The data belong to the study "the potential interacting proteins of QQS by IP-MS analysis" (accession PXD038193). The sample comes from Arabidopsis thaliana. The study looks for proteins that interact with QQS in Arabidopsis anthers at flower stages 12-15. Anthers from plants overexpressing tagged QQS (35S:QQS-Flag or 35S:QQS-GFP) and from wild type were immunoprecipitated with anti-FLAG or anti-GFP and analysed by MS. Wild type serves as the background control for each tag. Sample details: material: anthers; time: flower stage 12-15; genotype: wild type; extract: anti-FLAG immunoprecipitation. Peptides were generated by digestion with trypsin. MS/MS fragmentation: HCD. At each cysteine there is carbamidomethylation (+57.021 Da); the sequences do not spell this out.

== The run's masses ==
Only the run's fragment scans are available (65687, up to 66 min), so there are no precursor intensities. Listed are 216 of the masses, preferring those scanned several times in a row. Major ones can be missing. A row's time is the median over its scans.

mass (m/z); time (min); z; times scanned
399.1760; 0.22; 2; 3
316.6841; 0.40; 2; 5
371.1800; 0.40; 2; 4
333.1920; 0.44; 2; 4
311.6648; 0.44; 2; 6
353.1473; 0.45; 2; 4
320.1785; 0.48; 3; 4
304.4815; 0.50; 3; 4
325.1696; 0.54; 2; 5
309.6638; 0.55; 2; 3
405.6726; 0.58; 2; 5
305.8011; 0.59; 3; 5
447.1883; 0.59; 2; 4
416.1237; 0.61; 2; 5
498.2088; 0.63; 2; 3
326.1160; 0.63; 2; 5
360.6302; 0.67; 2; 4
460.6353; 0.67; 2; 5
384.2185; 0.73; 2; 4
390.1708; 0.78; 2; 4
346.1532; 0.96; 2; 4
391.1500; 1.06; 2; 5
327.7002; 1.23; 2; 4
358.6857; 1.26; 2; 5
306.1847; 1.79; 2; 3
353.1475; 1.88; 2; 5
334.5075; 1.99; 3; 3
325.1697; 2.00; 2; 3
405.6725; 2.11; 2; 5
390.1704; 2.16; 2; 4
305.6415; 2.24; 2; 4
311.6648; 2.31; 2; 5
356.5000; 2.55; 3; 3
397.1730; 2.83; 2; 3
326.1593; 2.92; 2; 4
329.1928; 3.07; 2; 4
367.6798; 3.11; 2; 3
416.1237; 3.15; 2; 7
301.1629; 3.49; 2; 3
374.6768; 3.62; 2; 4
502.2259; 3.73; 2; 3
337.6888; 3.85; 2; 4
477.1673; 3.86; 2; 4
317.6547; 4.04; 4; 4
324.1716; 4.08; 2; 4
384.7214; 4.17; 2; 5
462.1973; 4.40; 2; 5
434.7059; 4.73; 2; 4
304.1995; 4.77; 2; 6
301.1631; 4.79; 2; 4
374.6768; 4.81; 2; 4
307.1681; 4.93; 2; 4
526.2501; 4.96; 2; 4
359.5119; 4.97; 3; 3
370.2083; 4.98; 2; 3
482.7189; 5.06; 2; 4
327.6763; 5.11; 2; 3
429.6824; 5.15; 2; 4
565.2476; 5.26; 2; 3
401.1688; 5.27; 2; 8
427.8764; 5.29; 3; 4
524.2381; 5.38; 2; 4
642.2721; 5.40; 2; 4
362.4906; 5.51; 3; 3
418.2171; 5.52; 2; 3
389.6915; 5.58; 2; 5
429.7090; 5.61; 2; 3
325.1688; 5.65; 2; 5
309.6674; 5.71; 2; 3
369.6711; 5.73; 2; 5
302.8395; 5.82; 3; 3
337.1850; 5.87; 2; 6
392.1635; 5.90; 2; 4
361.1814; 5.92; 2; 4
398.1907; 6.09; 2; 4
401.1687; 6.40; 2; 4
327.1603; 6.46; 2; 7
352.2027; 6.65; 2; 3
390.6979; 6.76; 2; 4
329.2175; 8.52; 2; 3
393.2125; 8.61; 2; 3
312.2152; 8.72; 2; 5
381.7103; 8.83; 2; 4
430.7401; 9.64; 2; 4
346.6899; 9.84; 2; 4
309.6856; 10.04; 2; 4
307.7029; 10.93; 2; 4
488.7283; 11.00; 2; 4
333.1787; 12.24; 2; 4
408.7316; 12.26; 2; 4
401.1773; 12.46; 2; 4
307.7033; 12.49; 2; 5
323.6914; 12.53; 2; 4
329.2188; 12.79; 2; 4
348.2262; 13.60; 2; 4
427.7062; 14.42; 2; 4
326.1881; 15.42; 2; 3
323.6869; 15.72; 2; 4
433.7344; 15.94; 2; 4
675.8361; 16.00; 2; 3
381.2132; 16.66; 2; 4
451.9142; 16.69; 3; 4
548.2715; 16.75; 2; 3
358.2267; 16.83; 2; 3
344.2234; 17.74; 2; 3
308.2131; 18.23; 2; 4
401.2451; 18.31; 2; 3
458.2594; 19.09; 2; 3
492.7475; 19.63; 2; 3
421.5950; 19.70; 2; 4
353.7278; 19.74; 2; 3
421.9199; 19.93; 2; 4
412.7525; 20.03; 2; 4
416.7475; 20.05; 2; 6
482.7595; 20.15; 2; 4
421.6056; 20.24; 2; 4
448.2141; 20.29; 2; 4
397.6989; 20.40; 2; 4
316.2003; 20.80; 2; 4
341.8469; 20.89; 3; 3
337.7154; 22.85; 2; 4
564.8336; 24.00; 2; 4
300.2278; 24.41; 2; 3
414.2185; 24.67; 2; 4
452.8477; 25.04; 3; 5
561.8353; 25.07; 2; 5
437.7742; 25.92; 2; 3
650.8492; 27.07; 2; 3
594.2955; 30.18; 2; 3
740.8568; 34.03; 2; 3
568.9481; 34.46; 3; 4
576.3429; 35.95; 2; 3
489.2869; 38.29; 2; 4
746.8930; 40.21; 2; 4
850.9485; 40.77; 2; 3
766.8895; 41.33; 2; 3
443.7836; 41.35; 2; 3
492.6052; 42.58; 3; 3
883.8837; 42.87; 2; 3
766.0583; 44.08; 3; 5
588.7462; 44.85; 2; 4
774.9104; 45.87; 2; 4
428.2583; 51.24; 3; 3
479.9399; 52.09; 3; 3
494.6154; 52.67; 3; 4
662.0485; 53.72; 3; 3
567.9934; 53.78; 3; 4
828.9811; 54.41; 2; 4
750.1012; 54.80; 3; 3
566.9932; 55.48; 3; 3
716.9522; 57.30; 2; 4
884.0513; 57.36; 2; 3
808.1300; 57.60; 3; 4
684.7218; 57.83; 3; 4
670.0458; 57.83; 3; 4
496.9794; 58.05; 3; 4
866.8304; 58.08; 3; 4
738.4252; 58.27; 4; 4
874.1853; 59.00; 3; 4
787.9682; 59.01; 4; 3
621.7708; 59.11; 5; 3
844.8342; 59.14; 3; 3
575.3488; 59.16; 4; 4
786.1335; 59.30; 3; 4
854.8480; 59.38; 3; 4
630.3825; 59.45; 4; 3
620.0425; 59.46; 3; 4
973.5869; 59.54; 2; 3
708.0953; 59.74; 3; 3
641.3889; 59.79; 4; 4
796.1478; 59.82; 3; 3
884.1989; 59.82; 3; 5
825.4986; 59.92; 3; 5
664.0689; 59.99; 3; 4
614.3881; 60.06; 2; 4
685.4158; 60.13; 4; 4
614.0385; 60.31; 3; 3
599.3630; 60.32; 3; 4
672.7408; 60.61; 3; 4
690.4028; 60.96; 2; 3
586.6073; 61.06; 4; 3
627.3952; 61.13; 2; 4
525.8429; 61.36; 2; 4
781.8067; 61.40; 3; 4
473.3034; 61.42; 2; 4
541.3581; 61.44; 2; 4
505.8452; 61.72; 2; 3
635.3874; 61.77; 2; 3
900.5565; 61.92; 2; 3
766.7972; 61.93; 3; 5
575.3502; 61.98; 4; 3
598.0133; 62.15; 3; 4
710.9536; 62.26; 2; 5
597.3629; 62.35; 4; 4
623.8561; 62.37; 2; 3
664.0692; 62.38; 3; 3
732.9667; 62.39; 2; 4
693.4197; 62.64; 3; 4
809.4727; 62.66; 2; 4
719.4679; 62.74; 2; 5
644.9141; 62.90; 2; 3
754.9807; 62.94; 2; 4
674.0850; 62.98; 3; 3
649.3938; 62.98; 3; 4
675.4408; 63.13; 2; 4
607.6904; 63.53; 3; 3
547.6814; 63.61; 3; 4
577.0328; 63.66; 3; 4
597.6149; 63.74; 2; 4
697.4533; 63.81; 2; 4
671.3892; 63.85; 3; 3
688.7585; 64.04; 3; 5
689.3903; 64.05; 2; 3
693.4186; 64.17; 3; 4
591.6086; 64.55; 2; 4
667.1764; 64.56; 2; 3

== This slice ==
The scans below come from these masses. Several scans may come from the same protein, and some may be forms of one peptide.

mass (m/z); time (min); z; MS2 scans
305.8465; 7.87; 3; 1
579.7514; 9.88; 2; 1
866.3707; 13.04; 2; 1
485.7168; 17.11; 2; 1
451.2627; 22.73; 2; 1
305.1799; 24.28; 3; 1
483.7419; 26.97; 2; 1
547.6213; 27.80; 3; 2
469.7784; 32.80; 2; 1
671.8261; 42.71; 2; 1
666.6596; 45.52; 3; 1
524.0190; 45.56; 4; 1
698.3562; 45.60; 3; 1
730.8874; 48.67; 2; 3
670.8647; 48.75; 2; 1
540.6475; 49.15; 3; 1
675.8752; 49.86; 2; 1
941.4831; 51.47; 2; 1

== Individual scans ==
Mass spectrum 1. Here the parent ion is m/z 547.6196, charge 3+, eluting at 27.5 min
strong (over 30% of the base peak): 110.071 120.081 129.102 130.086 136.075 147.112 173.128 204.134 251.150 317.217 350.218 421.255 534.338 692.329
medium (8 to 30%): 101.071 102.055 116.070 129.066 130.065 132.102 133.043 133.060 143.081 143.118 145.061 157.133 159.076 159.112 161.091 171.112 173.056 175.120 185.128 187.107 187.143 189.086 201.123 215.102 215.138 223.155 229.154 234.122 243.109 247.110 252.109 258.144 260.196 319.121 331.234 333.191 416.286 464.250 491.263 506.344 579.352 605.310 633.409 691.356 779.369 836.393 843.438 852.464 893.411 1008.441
First choice: LHVALVDGGSSNCALK - very high
Source protein: UDP-glycosyltransferase 71B1 (UGT71B1, Q9LSY9)
Assigned peaks:
m/z 110.07: imm H
m/z 129.10: y1-H2O
m/z 130.09: y1-NH3
m/z 133.04: imm C(cam)
m/z 143.12: VA-CO internal
m/z 145.06: GS internal
m/z 147.11: y1
m/z 157.13: AL-CO internal
m/z 171.11: VA internal
m/z 173.06: DG internal
m/z 185.13: AL internal
m/z 187.11: VD-CO internal
m/z 215.10: VD internal
m/z 223.16: a2
m/z 251.15: b2
m/z 260.20: y2
m/z 331.23: y3
m/z 350.22: b3
m/z 421.26: b4
m/z 491.26: y4
m/z 506.34: a5
m/z 534.34: b5
m/z 605.31: y5
m/z 633.41: b6
m/z 779.37: y7
m/z 836.39: y8
m/z 893.41: y9
m/z 1008.44: y10

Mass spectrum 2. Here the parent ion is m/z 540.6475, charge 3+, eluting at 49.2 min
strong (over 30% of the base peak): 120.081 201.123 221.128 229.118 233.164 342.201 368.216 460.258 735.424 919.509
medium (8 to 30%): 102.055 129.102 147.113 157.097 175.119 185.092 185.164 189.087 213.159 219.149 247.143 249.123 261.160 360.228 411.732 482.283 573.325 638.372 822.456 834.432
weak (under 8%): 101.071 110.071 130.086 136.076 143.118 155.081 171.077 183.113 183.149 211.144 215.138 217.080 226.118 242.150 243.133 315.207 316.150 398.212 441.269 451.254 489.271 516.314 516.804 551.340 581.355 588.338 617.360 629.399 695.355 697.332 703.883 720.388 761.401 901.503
First choice: VELVFIPSPGVGHIR - very high
Source protein: UDP-glycosyltransferase 71B1 (UGT71B1, Q9LSY9)
Assigned peaks:
m/z 102.06: imm E
m/z 110.07: imm H
m/z 120.08: imm F
m/z 129.10: GV-CO internal
m/z 155.08: PG internal
m/z 157.10: GV internal
m/z 175.12: y1
m/z 183.15: IP-CO internal
m/z 185.09: PS internal
m/z 185.16: LV-CO internal
m/z 201.12: a2
m/z 211.14: IP internal
m/z 213.16: LV internal
m/z 215.14: EL-CO internal
m/z 219.15: VF-CO internal
m/z 229.12: b2
m/z 233.16: FI-CO internal
m/z 243.13: EL internal
m/z 247.14: VF internal
m/z 261.16: FI internal
m/z 342.20: b3
m/z 360.23: LVF internal
m/z 368.22: y7++
m/z 411.73: y8++
m/z 441.27: b4
m/z 451.25: y9-H2O++
m/z 460.26: y9++
m/z 482.28: y4
m/z 489.27: ELVF internal
m/z 516.80: y10++
m/z 581.36: y5
m/z 588.34: b5
m/z 638.37: y6
m/z 735.42: y7
m/z 822.46: y8
m/z 901.50: y9-H2O
m/z 919.51: y9

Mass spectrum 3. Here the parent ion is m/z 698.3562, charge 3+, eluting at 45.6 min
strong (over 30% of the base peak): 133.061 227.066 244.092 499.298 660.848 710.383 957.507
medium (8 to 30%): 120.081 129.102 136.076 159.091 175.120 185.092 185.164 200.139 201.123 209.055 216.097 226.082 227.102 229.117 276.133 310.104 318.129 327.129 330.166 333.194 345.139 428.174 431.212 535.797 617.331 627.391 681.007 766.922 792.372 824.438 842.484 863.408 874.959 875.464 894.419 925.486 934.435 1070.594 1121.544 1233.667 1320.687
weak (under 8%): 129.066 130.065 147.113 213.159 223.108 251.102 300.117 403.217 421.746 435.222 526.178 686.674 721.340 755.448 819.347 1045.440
First choice: DQTTDLVSYIDSQKPQVR - very high
Source protein: UDP-glycosyltransferase 71B1 (UGT71B1, Q9LSY9)
Assigned peaks:
m/z 136.08: imm Y
m/z 175.12: y1
m/z 185.16: LV-CO internal
m/z 201.12: DL-CO internal
m/z 213.16: LV internal
m/z 216.10: a2
m/z 223.11: SY-CO internal
m/z 226.08: b2-H2O
m/z 227.07: b2-NH3
m/z 229.12: DL internal
m/z 244.09: b2
m/z 251.10: SY internal
m/z 300.12: TTD-H2O internal
m/z 318.13: TTD internal
m/z 327.13: b3-H2O
m/z 330.17: TDL internal
m/z 345.14: b3
m/z 421.75: y7++
m/z 428.17: b4-H2O
m/z 431.21: TTDL internal
m/z 499.30: y4
m/z 535.80: y9++
m/z 617.33: y10++
m/z 627.39: y5
m/z 660.85: y11++
m/z 710.38: y12++
m/z 755.45: y6
m/z 766.92: y13++
m/z 824.44: y14++
m/z 842.48: y7
m/z 874.96: y15++
m/z 875.46: y15++ isotope
m/z 925.49: y16++
m/z 957.51: y8
m/z 1070.59: y9
m/z 1233.67: y10
m/z 1320.69: y11

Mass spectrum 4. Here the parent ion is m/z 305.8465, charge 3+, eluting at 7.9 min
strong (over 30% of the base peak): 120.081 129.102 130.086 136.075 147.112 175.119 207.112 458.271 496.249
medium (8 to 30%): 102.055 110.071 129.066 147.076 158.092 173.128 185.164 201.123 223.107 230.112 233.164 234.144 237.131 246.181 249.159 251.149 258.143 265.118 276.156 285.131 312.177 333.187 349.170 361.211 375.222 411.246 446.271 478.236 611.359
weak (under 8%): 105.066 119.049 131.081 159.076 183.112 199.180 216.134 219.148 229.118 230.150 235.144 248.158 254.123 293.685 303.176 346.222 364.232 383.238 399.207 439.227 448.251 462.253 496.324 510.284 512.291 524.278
First choice: LDTKPVSR - moderate or SLPRDLSK - very low
Another sequence also explains some of the peaks.
Source protein: Light-regulated protein 1, chloroplastic (LIR1, Q96500), if the peptide is right
Assigned peaks, taking the likeliest candidate:
m/z 158.09: y1-NH3
m/z 175.12: y1
m/z 201.12: a2
m/z 229.12: b2
m/z 293.69: y5++
m/z 458.27: y4

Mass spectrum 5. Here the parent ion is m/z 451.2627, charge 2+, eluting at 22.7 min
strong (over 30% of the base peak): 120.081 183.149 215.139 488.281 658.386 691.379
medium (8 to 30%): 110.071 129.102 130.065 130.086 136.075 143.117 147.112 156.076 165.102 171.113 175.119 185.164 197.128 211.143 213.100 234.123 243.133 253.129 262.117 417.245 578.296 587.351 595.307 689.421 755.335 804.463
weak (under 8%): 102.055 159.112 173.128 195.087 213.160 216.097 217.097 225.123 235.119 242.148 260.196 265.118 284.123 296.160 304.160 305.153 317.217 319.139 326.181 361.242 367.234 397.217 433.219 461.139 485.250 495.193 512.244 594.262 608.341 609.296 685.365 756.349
First choice: EIAVALER selected as M+1 - very high
Source protein: UDP-glycosyltransferase 71B1 (UGT71B1, Q9LSY9)
Assigned peaks:
m/z 102.06: a1
m/z 175.12: y1
m/z 215.14: a2
m/z 225.12: b2-H2O
m/z 242.15: AVA internal
m/z 243.13: b2
m/z 296.16: b3-H2O
m/z 304.16: y2
m/z 417.25: y3
m/z 488.28: y4
m/z 587.35: y5
m/z 658.39: y6
Apparently also in the isolation window: PLLGCTIK (2+), giving y1 147.11, b2 211.14, y2 260.20, y3 361.24, y5 578.30, y6 691.38, y7 804.46

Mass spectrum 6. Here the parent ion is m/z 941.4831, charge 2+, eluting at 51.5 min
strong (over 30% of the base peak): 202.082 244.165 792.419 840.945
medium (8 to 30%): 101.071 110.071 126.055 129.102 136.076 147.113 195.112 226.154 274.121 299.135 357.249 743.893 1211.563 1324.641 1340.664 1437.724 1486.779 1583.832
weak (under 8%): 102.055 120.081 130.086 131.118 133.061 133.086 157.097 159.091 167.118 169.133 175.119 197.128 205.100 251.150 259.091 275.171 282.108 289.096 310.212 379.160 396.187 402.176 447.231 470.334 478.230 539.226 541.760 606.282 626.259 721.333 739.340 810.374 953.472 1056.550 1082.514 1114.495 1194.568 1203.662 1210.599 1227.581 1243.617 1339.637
First choice: SNPPPGEFTNLEEILPK - very high
Source protein: UDP-glycosyltransferase 71B1 (UGT71B1, Q9LSY9)
Assigned peaks:
m/z 102.06: imm E
m/z 120.08: imm F
m/z 129.10: y1-H2O
m/z 130.09: y1-NH3
m/z 147.11: y1
m/z 167.12: PP-CO internal
m/z 195.11: PP internal
m/z 202.08: b2
m/z 226.15: y2-H2O
m/z 244.17: y2
m/z 259.09: EE internal
m/z 282.11: b3-NH3
m/z 299.14: b3
m/z 357.25: y3
m/z 379.16: b4-NH3
m/z 396.19: b4
m/z 470.33: y4
m/z 478.23: PPPGE internal
m/z 743.89: y13++
m/z 792.42: y14++
m/z 840.95: y15++
m/z 1203.66: y10
m/z 1486.78: y13
m/z 1583.83: y14

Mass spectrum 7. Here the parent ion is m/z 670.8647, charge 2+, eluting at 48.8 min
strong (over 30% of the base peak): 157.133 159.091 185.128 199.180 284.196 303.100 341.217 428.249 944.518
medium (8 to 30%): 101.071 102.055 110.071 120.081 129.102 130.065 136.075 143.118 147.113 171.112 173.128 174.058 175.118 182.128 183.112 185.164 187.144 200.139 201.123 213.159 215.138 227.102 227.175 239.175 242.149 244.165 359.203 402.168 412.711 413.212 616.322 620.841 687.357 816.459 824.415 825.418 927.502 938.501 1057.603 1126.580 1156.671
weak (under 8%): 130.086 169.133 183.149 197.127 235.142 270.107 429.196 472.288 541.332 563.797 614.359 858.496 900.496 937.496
First choice: TIPEEWLLPSR - moderate
Source protein: hypothetical protein (AT9943_LOCUS14711, A0A7G2EX33), if the peptide is right
Assigned peaks:
m/z 102.06: imm E
m/z 159.09: imm W
m/z 175.12: y1
m/z 187.14: a2
m/z 197.13: b2-H2O
m/z 215.14: b2
m/z 284.20: a3
m/z 359.20: y3
m/z 472.29: y4
m/z 563.80: y9++
m/z 900.50: y7
m/z 1126.58: y9

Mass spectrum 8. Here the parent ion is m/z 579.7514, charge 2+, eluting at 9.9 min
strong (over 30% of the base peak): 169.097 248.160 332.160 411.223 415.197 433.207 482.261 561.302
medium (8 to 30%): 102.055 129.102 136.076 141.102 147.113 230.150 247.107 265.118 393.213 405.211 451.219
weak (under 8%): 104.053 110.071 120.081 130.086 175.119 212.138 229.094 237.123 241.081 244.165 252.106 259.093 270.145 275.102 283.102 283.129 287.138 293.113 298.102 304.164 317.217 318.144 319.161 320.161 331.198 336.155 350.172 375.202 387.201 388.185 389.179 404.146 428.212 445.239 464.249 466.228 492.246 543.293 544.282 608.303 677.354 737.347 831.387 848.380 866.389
First choice: EYEEYNSPK - very high
Source protein: Light-regulated protein 1, chloroplastic (LIR1, Q96500)
Assigned peaks:
m/z 102.06: a1
m/z 129.10: y1-H2O
m/z 130.09: y1-NH3
m/z 136.08: imm Y
m/z 147.11: y1
m/z 244.17: y2
m/z 265.12: a2
m/z 275.10: b2-H2O
m/z 293.11: b2
m/z 331.20: y3
m/z 404.15: b3-H2O
m/z 428.21: y4-NH3
m/z 445.24: y4
m/z 608.30: y5
m/z 737.35: y6
m/z 848.38: y7-H2O
m/z 866.39: y7

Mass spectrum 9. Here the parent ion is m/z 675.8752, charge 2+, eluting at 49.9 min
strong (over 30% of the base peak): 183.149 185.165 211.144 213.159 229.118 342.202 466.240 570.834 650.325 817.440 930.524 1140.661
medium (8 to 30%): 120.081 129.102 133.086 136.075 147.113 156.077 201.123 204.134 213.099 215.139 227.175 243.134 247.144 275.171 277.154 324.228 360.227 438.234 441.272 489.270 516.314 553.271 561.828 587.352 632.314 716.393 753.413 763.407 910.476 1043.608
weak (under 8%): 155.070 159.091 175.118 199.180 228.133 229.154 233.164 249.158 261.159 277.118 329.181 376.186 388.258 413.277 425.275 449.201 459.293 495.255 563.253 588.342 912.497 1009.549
Relative to scan 2, the neutral mass is about 269.18 Da lighter. The peaks in common include that scan's b2, b3, b4 and b5. Shifted by that mass: that scan's y4 to 213.10 (y2 here), y7 to 466.24 (y5 here), y8 to 553.27 (y6 here), y9 to 650.33 (y7 here).
First choice: VELVFIPSPGVGH - very high
Source protein: UDP-glycosyltransferase 71B1 (UGT71B1, Q9LSY9)
Assigned peaks:
m/z 120.08: imm F
m/z 156.08: y1
m/z 201.12: a2
m/z 213.10: y2
m/z 229.12: b2
m/z 342.20: b3
m/z 360.23: LVF internal
m/z 413.28: a4
m/z 438.23: PSPGV internal
m/z 441.27: b4
m/z 466.24: y5
m/z 489.27: ELVF internal
m/z 495.26: PSPGVG internal
m/z 553.27: y6
m/z 561.83: y11++
m/z 588.34: b5
m/z 632.31: y7-H2O
m/z 650.33: y7
m/z 763.41: y8
m/z 910.48: y9
m/z 1009.55: y10

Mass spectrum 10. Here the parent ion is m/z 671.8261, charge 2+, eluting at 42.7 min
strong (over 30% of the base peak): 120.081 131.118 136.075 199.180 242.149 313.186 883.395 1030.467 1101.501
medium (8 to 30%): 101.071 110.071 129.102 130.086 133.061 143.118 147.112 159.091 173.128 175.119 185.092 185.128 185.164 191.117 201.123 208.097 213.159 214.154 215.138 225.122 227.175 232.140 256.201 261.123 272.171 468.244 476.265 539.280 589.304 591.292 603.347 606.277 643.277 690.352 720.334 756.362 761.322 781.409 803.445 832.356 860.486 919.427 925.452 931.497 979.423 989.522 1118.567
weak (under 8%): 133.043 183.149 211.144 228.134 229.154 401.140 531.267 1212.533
First choice: LQAFYEDMIGR - very high
Source protein: Regulator of chromosome condensation (RCC1) family protein (C24_LOCUS21845, A0A5S9Y3Q2)
Assigned peaks:
m/z 101.07: imm Q
m/z 120.08: imm F
m/z 136.08: imm Y
m/z 175.12: y1
m/z 214.15: a2
m/z 225.12: b2-NH3
m/z 232.14: y2
m/z 242.15: b2
m/z 313.19: b3
m/z 476.27: y4
m/z 591.29: y5
m/z 606.28: y10-H2O++
m/z 720.33: y6
m/z 883.40: y7
m/z 1030.47: y8
m/z 1101.50: y9
m/z 1212.53: y10-NH3

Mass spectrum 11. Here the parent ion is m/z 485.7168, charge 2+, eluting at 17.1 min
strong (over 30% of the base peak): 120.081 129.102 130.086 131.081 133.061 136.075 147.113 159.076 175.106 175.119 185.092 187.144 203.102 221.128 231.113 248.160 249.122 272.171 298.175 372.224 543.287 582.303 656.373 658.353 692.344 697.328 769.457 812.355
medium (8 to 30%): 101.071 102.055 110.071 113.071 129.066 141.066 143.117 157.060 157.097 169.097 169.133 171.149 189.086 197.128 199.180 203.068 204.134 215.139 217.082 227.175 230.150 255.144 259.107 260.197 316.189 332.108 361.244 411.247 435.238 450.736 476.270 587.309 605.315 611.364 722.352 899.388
First choice: ASDDFYPR - very high
Source protein: Probable galactinol--sucrose galactosyltransferase 6 (RFS6, Q8RX87) (or a close relative)
Assigned peaks:
m/z 120.08: imm F
m/z 131.08: a2
m/z 136.08: imm Y
m/z 141.07: b2-H2O
m/z 159.08: b2
m/z 175.12: y1
m/z 255.14: y2-NH3
m/z 272.17: y2
m/z 435.24: y3
m/z 582.30: y4
m/z 697.33: y5
m/z 812.36: y6
m/z 899.39: y7

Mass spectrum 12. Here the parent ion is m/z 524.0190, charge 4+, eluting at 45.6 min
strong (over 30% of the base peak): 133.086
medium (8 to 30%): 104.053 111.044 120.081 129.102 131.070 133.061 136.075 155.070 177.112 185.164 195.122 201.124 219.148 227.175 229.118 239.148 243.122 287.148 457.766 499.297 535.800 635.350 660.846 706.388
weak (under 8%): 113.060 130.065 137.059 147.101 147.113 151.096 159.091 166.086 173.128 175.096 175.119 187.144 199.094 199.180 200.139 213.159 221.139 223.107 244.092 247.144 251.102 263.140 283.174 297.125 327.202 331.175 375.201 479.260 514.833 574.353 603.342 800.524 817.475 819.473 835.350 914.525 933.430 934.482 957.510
Same neutral mass as scan 3, at another charge and at about the same time. Shared peaks include scan 3's b2, y1, y4, y8, y9++ and y11++.
First choice: DQTTDLVSYIDSQKPQVR - high
Source protein: UDP-glycosyltransferase 71B1 (UGT71B1, Q9LSY9)
Assigned peaks:
m/z 136.08: imm Y
m/z 175.12: y1
m/z 244.09: b2
m/z 479.26: y8++
m/z 499.30: y4
m/z 535.80: y9++
m/z 660.85: y11++
m/z 957.51: y8

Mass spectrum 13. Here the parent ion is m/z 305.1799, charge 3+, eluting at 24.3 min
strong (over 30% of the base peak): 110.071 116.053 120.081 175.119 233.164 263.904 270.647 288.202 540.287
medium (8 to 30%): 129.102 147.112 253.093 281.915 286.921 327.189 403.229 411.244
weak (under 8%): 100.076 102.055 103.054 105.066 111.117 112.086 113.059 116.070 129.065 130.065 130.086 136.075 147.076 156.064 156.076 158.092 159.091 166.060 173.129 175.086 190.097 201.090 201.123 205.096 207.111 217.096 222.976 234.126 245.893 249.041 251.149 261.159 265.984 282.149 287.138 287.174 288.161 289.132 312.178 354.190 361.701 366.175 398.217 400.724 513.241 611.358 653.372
First choice: LFLHDIR - low or LFLHDLR - low
Leucine and isoleucine cannot be told apart here.
Source protein: UDP-N-acetylmuramoyl-L-alanyl-D-glutamate--2,6-diaminopimelate ligase MurE homolog, chloroplastic (MURE, F4I3P9) (or a close relative)
Assigned peaks, taking the likeliest candidate:
m/z 110.07: imm H
m/z 112.09: imm R-NH3
m/z 120.08: imm F
m/z 158.09: y1-NH3
m/z 175.12: y1
m/z 233.16: a2
m/z 251.15: LH internal
m/z 253.09: HD internal
m/z 261.16: b2
m/z 270.65: y4++
m/z 288.20: y2
m/z 327.19: y5++
m/z 366.18: LHD internal
m/z 398.22: FLH internal
m/z 400.72: y6++
m/z 403.23: y3
m/z 513.24: FLHD internal
m/z 540.29: y4
m/z 653.37: y5

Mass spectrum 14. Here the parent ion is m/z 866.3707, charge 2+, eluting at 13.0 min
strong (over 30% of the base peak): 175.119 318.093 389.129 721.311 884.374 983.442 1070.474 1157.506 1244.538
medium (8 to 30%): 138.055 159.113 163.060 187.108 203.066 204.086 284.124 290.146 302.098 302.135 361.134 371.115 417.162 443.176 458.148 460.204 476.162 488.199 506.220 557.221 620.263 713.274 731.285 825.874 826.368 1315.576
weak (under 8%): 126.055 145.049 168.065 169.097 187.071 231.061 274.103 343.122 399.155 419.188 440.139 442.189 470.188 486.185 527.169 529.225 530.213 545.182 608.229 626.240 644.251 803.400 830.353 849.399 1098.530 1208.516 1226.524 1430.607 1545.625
First choice: VSDDASSSVYTNSEDR - very high
Source protein: UDP-glycosyltransferase 71B1 (UGT71B1, Q9LSY9)
Assigned peaks:
m/z 159.11: a2
m/z 169.10: b2-H2O
m/z 175.12: y1
m/z 187.07: DA internal
m/z 187.11: b2
m/z 203.07: SD internal
m/z 231.06: DD internal
m/z 274.10: DAS internal
m/z 284.12: b3-H2O
m/z 290.15: y2
m/z 302.10: DDA internal
m/z 302.14: b3
m/z 318.09: SDD internal
m/z 361.13: DASS internal
m/z 389.13: SDDA internal
m/z 399.16: b4-H2O
m/z 417.16: b4
m/z 419.19: y3
m/z 460.20: a5
m/z 470.19: b5-H2O
m/z 488.20: b5
m/z 506.22: y4
m/z 557.22: b6-H2O
m/z 620.26: y5
m/z 644.25: b7-H2O
m/z 721.31: y6
m/z 731.29: b8-H2O
m/z 830.35: b9-H2O
m/z 884.37: y7
m/z 983.44: y8
m/z 1070.47: y9
m/z 1157.51: y10
m/z 1208.52: b12-H2O
m/z 1226.52: b12
m/z 1244.54: y11
m/z 1315.58: y12
m/z 1430.61: y13
m/z 1545.63: y14

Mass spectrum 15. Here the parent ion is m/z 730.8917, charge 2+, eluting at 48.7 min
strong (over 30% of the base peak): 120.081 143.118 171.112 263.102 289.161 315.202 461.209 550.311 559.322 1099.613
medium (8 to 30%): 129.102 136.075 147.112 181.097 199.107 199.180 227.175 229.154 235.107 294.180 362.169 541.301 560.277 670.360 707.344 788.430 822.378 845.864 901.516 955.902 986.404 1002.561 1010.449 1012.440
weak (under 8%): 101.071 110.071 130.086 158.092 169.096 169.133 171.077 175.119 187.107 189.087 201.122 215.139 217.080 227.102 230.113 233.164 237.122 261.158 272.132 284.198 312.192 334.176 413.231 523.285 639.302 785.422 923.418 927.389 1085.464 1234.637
First choice: FDVPTLTQPFPAK - very high
Source protein: UDP-glycosyltransferase 71B1 (UGT71B1, Q9LSY9)
Assigned peaks:
m/z 101.07: imm Q
m/z 120.08: imm F
m/z 129.10: y1-H2O
m/z 130.09: y1-NH3
m/z 147.11: y1
m/z 169.10: PA internal
m/z 171.11: PT-CO internal
m/z 181.10: PT-H2O internal
m/z 199.11: PT internal
m/z 201.12: y2-NH3
m/z 215.14: TL internal
m/z 230.11: TQ internal
m/z 235.11: a2
m/z 263.10: b2
m/z 294.18: PTL-H2O internal
m/z 312.19: PTL internal
m/z 315.20: y3
m/z 334.18: a3
m/z 362.17: b3
m/z 541.30: y10-H2O++
m/z 550.31: y10++
m/z 559.32: y5
m/z 560.28: b5
m/z 670.36: y6-NH3
m/z 788.43: y7
m/z 901.52: y8
m/z 1002.56: y9
m/z 1099.61: y10

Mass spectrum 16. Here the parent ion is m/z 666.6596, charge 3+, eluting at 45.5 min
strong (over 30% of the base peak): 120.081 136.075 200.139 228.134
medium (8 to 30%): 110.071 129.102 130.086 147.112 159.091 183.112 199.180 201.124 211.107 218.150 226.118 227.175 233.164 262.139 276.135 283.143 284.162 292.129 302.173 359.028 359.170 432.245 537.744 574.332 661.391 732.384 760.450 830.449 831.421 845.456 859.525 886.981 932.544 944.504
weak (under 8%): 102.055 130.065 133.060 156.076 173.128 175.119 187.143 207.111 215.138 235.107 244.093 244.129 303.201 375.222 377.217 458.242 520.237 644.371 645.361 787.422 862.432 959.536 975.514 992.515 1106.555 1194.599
First choice: FYNELHSYLADAGVDGVK - high
Source protein: Probable galactinol--sucrose galactosyltransferase 6 (RFS6, Q8RX87)
Assigned peaks:
m/z 102.06: imm E
m/z 110.07: imm H
m/z 120.08: imm F
m/z 129.10: y1-H2O
m/z 130.09: y1-NH3
m/z 136.08: imm Y
m/z 147.11: y1
m/z 228.13: AGV internal
m/z 244.09: DAG internal
m/z 283.14: a2
m/z 303.20: y3
m/z 520.24: YNEL internal
m/z 645.36: y7
m/z 831.42: y9
m/z 944.50: y10
m/z 1194.60: y12

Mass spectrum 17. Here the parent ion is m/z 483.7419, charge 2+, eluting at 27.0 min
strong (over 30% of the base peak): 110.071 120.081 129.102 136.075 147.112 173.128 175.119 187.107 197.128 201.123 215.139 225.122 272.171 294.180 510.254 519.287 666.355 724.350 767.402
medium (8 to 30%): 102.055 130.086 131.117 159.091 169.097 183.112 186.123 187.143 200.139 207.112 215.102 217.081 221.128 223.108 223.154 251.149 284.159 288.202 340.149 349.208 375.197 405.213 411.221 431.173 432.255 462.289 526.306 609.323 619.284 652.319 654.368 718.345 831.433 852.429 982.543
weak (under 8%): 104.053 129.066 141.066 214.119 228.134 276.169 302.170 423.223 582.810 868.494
First choice: ELDVSEFK - very high
Source protein: UDP-glycosyltransferase 71B1 (UGT71B1, Q9LSY9)
Assigned peaks:
m/z 102.06: a1
m/z 120.08: imm F
m/z 129.10: y1-H2O
m/z 130.09: y1-NH3
m/z 147.11: y1
m/z 215.14: a2
m/z 225.12: b2-H2O
m/z 276.17: y2-H2O
m/z 294.18: y2
m/z 340.15: b3-H2O
m/z 405.21: y3-H2O
m/z 423.22: y3
m/z 431.17: DVSE internal
m/z 510.25: y4
m/z 609.32: y5
m/z 724.35: y6

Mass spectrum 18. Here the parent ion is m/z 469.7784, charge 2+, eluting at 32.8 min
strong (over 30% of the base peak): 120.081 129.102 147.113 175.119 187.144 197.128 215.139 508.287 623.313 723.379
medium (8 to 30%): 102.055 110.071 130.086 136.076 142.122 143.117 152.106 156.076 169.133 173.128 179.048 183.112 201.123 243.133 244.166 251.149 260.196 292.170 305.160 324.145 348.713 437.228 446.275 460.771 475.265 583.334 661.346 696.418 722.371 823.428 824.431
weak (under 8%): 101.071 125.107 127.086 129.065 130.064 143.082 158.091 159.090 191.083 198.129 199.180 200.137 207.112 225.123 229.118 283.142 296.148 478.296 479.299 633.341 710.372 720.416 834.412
First choice: EILHWLK - very high
Source protein: UDP-glycosyltransferase 71B1 (UGT71B1, Q9LSY9)
Assigned peaks:
m/z 102.06: a1
m/z 110.07: imm H
m/z 129.10: y1-H2O
m/z 130.09: y1-NH3
m/z 147.11: y1
m/z 159.09: imm W
m/z 215.14: a2
m/z 225.12: b2-H2O
m/z 243.13: b2
m/z 260.20: y2
m/z 292.17: y4++
m/z 348.71: y5++
m/z 437.23: LHW internal
m/z 446.28: y3
m/z 460.77: precursor-H2O++
m/z 475.27: b4-H2O
m/z 583.33: y4
m/z 661.35: b5-H2O
m/z 696.42: y5

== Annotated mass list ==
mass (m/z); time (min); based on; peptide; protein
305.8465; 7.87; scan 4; LDTKPVSR (uncertain); LIR1, if the peptide is right
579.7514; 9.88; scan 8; EYEEYNSPK; LIR1
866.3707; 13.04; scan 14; VSDDASSSVYTNSEDR; UGT71B1
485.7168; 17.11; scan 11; ASDDFYPR; RFS6 (or a close relative)
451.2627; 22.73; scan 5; EIAVALER selected as M+1; UGT71B1
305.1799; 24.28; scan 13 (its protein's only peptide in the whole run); LFLHDIR (I or L uncertain); MURE (or a close relative) (rests on one peptide)
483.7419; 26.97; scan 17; ELDVSEFK; UGT71B1
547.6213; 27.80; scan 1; LHVALVDGGSSNCALK; UGT71B1
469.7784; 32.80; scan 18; EILHWLK; UGT71B1
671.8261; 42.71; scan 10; LQAFYEDMIGR; Regulator of chromosome condensation (RCC1) family protein (A0A5S9Y3Q2)
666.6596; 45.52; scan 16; FYNELHSYLADAGVDGVK; RFS6
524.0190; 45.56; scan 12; DQTTDLVSYIDSQKPQVR; UGT71B1
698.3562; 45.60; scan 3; DQTTDLVSYIDSQKPQVR; UGT71B1
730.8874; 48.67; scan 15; FDVPTLTQPFPAK; UGT71B1
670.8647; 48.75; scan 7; TIPEEWLLPSR (uncertain); hypothetical protein (A0A7G2EX33), if the peptide is right
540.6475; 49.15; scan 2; VELVFIPSPGVGHIR; UGT71B1
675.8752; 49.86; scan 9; VELVFIPSPGVGH; UGT71B1
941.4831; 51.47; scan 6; SNPPPGEFTNLEEILPK; UGT71B1

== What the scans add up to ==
- Scans 1, 2, 3, 5, 6, 9, 12, 14, 15, 17 and 18: 10 peptides of UDP-glycosyltransferase 71B1 (UGT71B1, Q9LSY9). These scans cover residues 3-17, 44-59, 69-86, 152-159, 165-177, 253-259, 284-291, 310-326 and 447-462 of its 473 residues.
- Scans 11 and 16: 2 peptides of Probable galactinol--sucrose galactosyltransferase 6 (RFS6, Q8RX87). These scans cover residues 364-381 and 444-451 of its 749 residues. 1 of the peptides could also come from a close relative.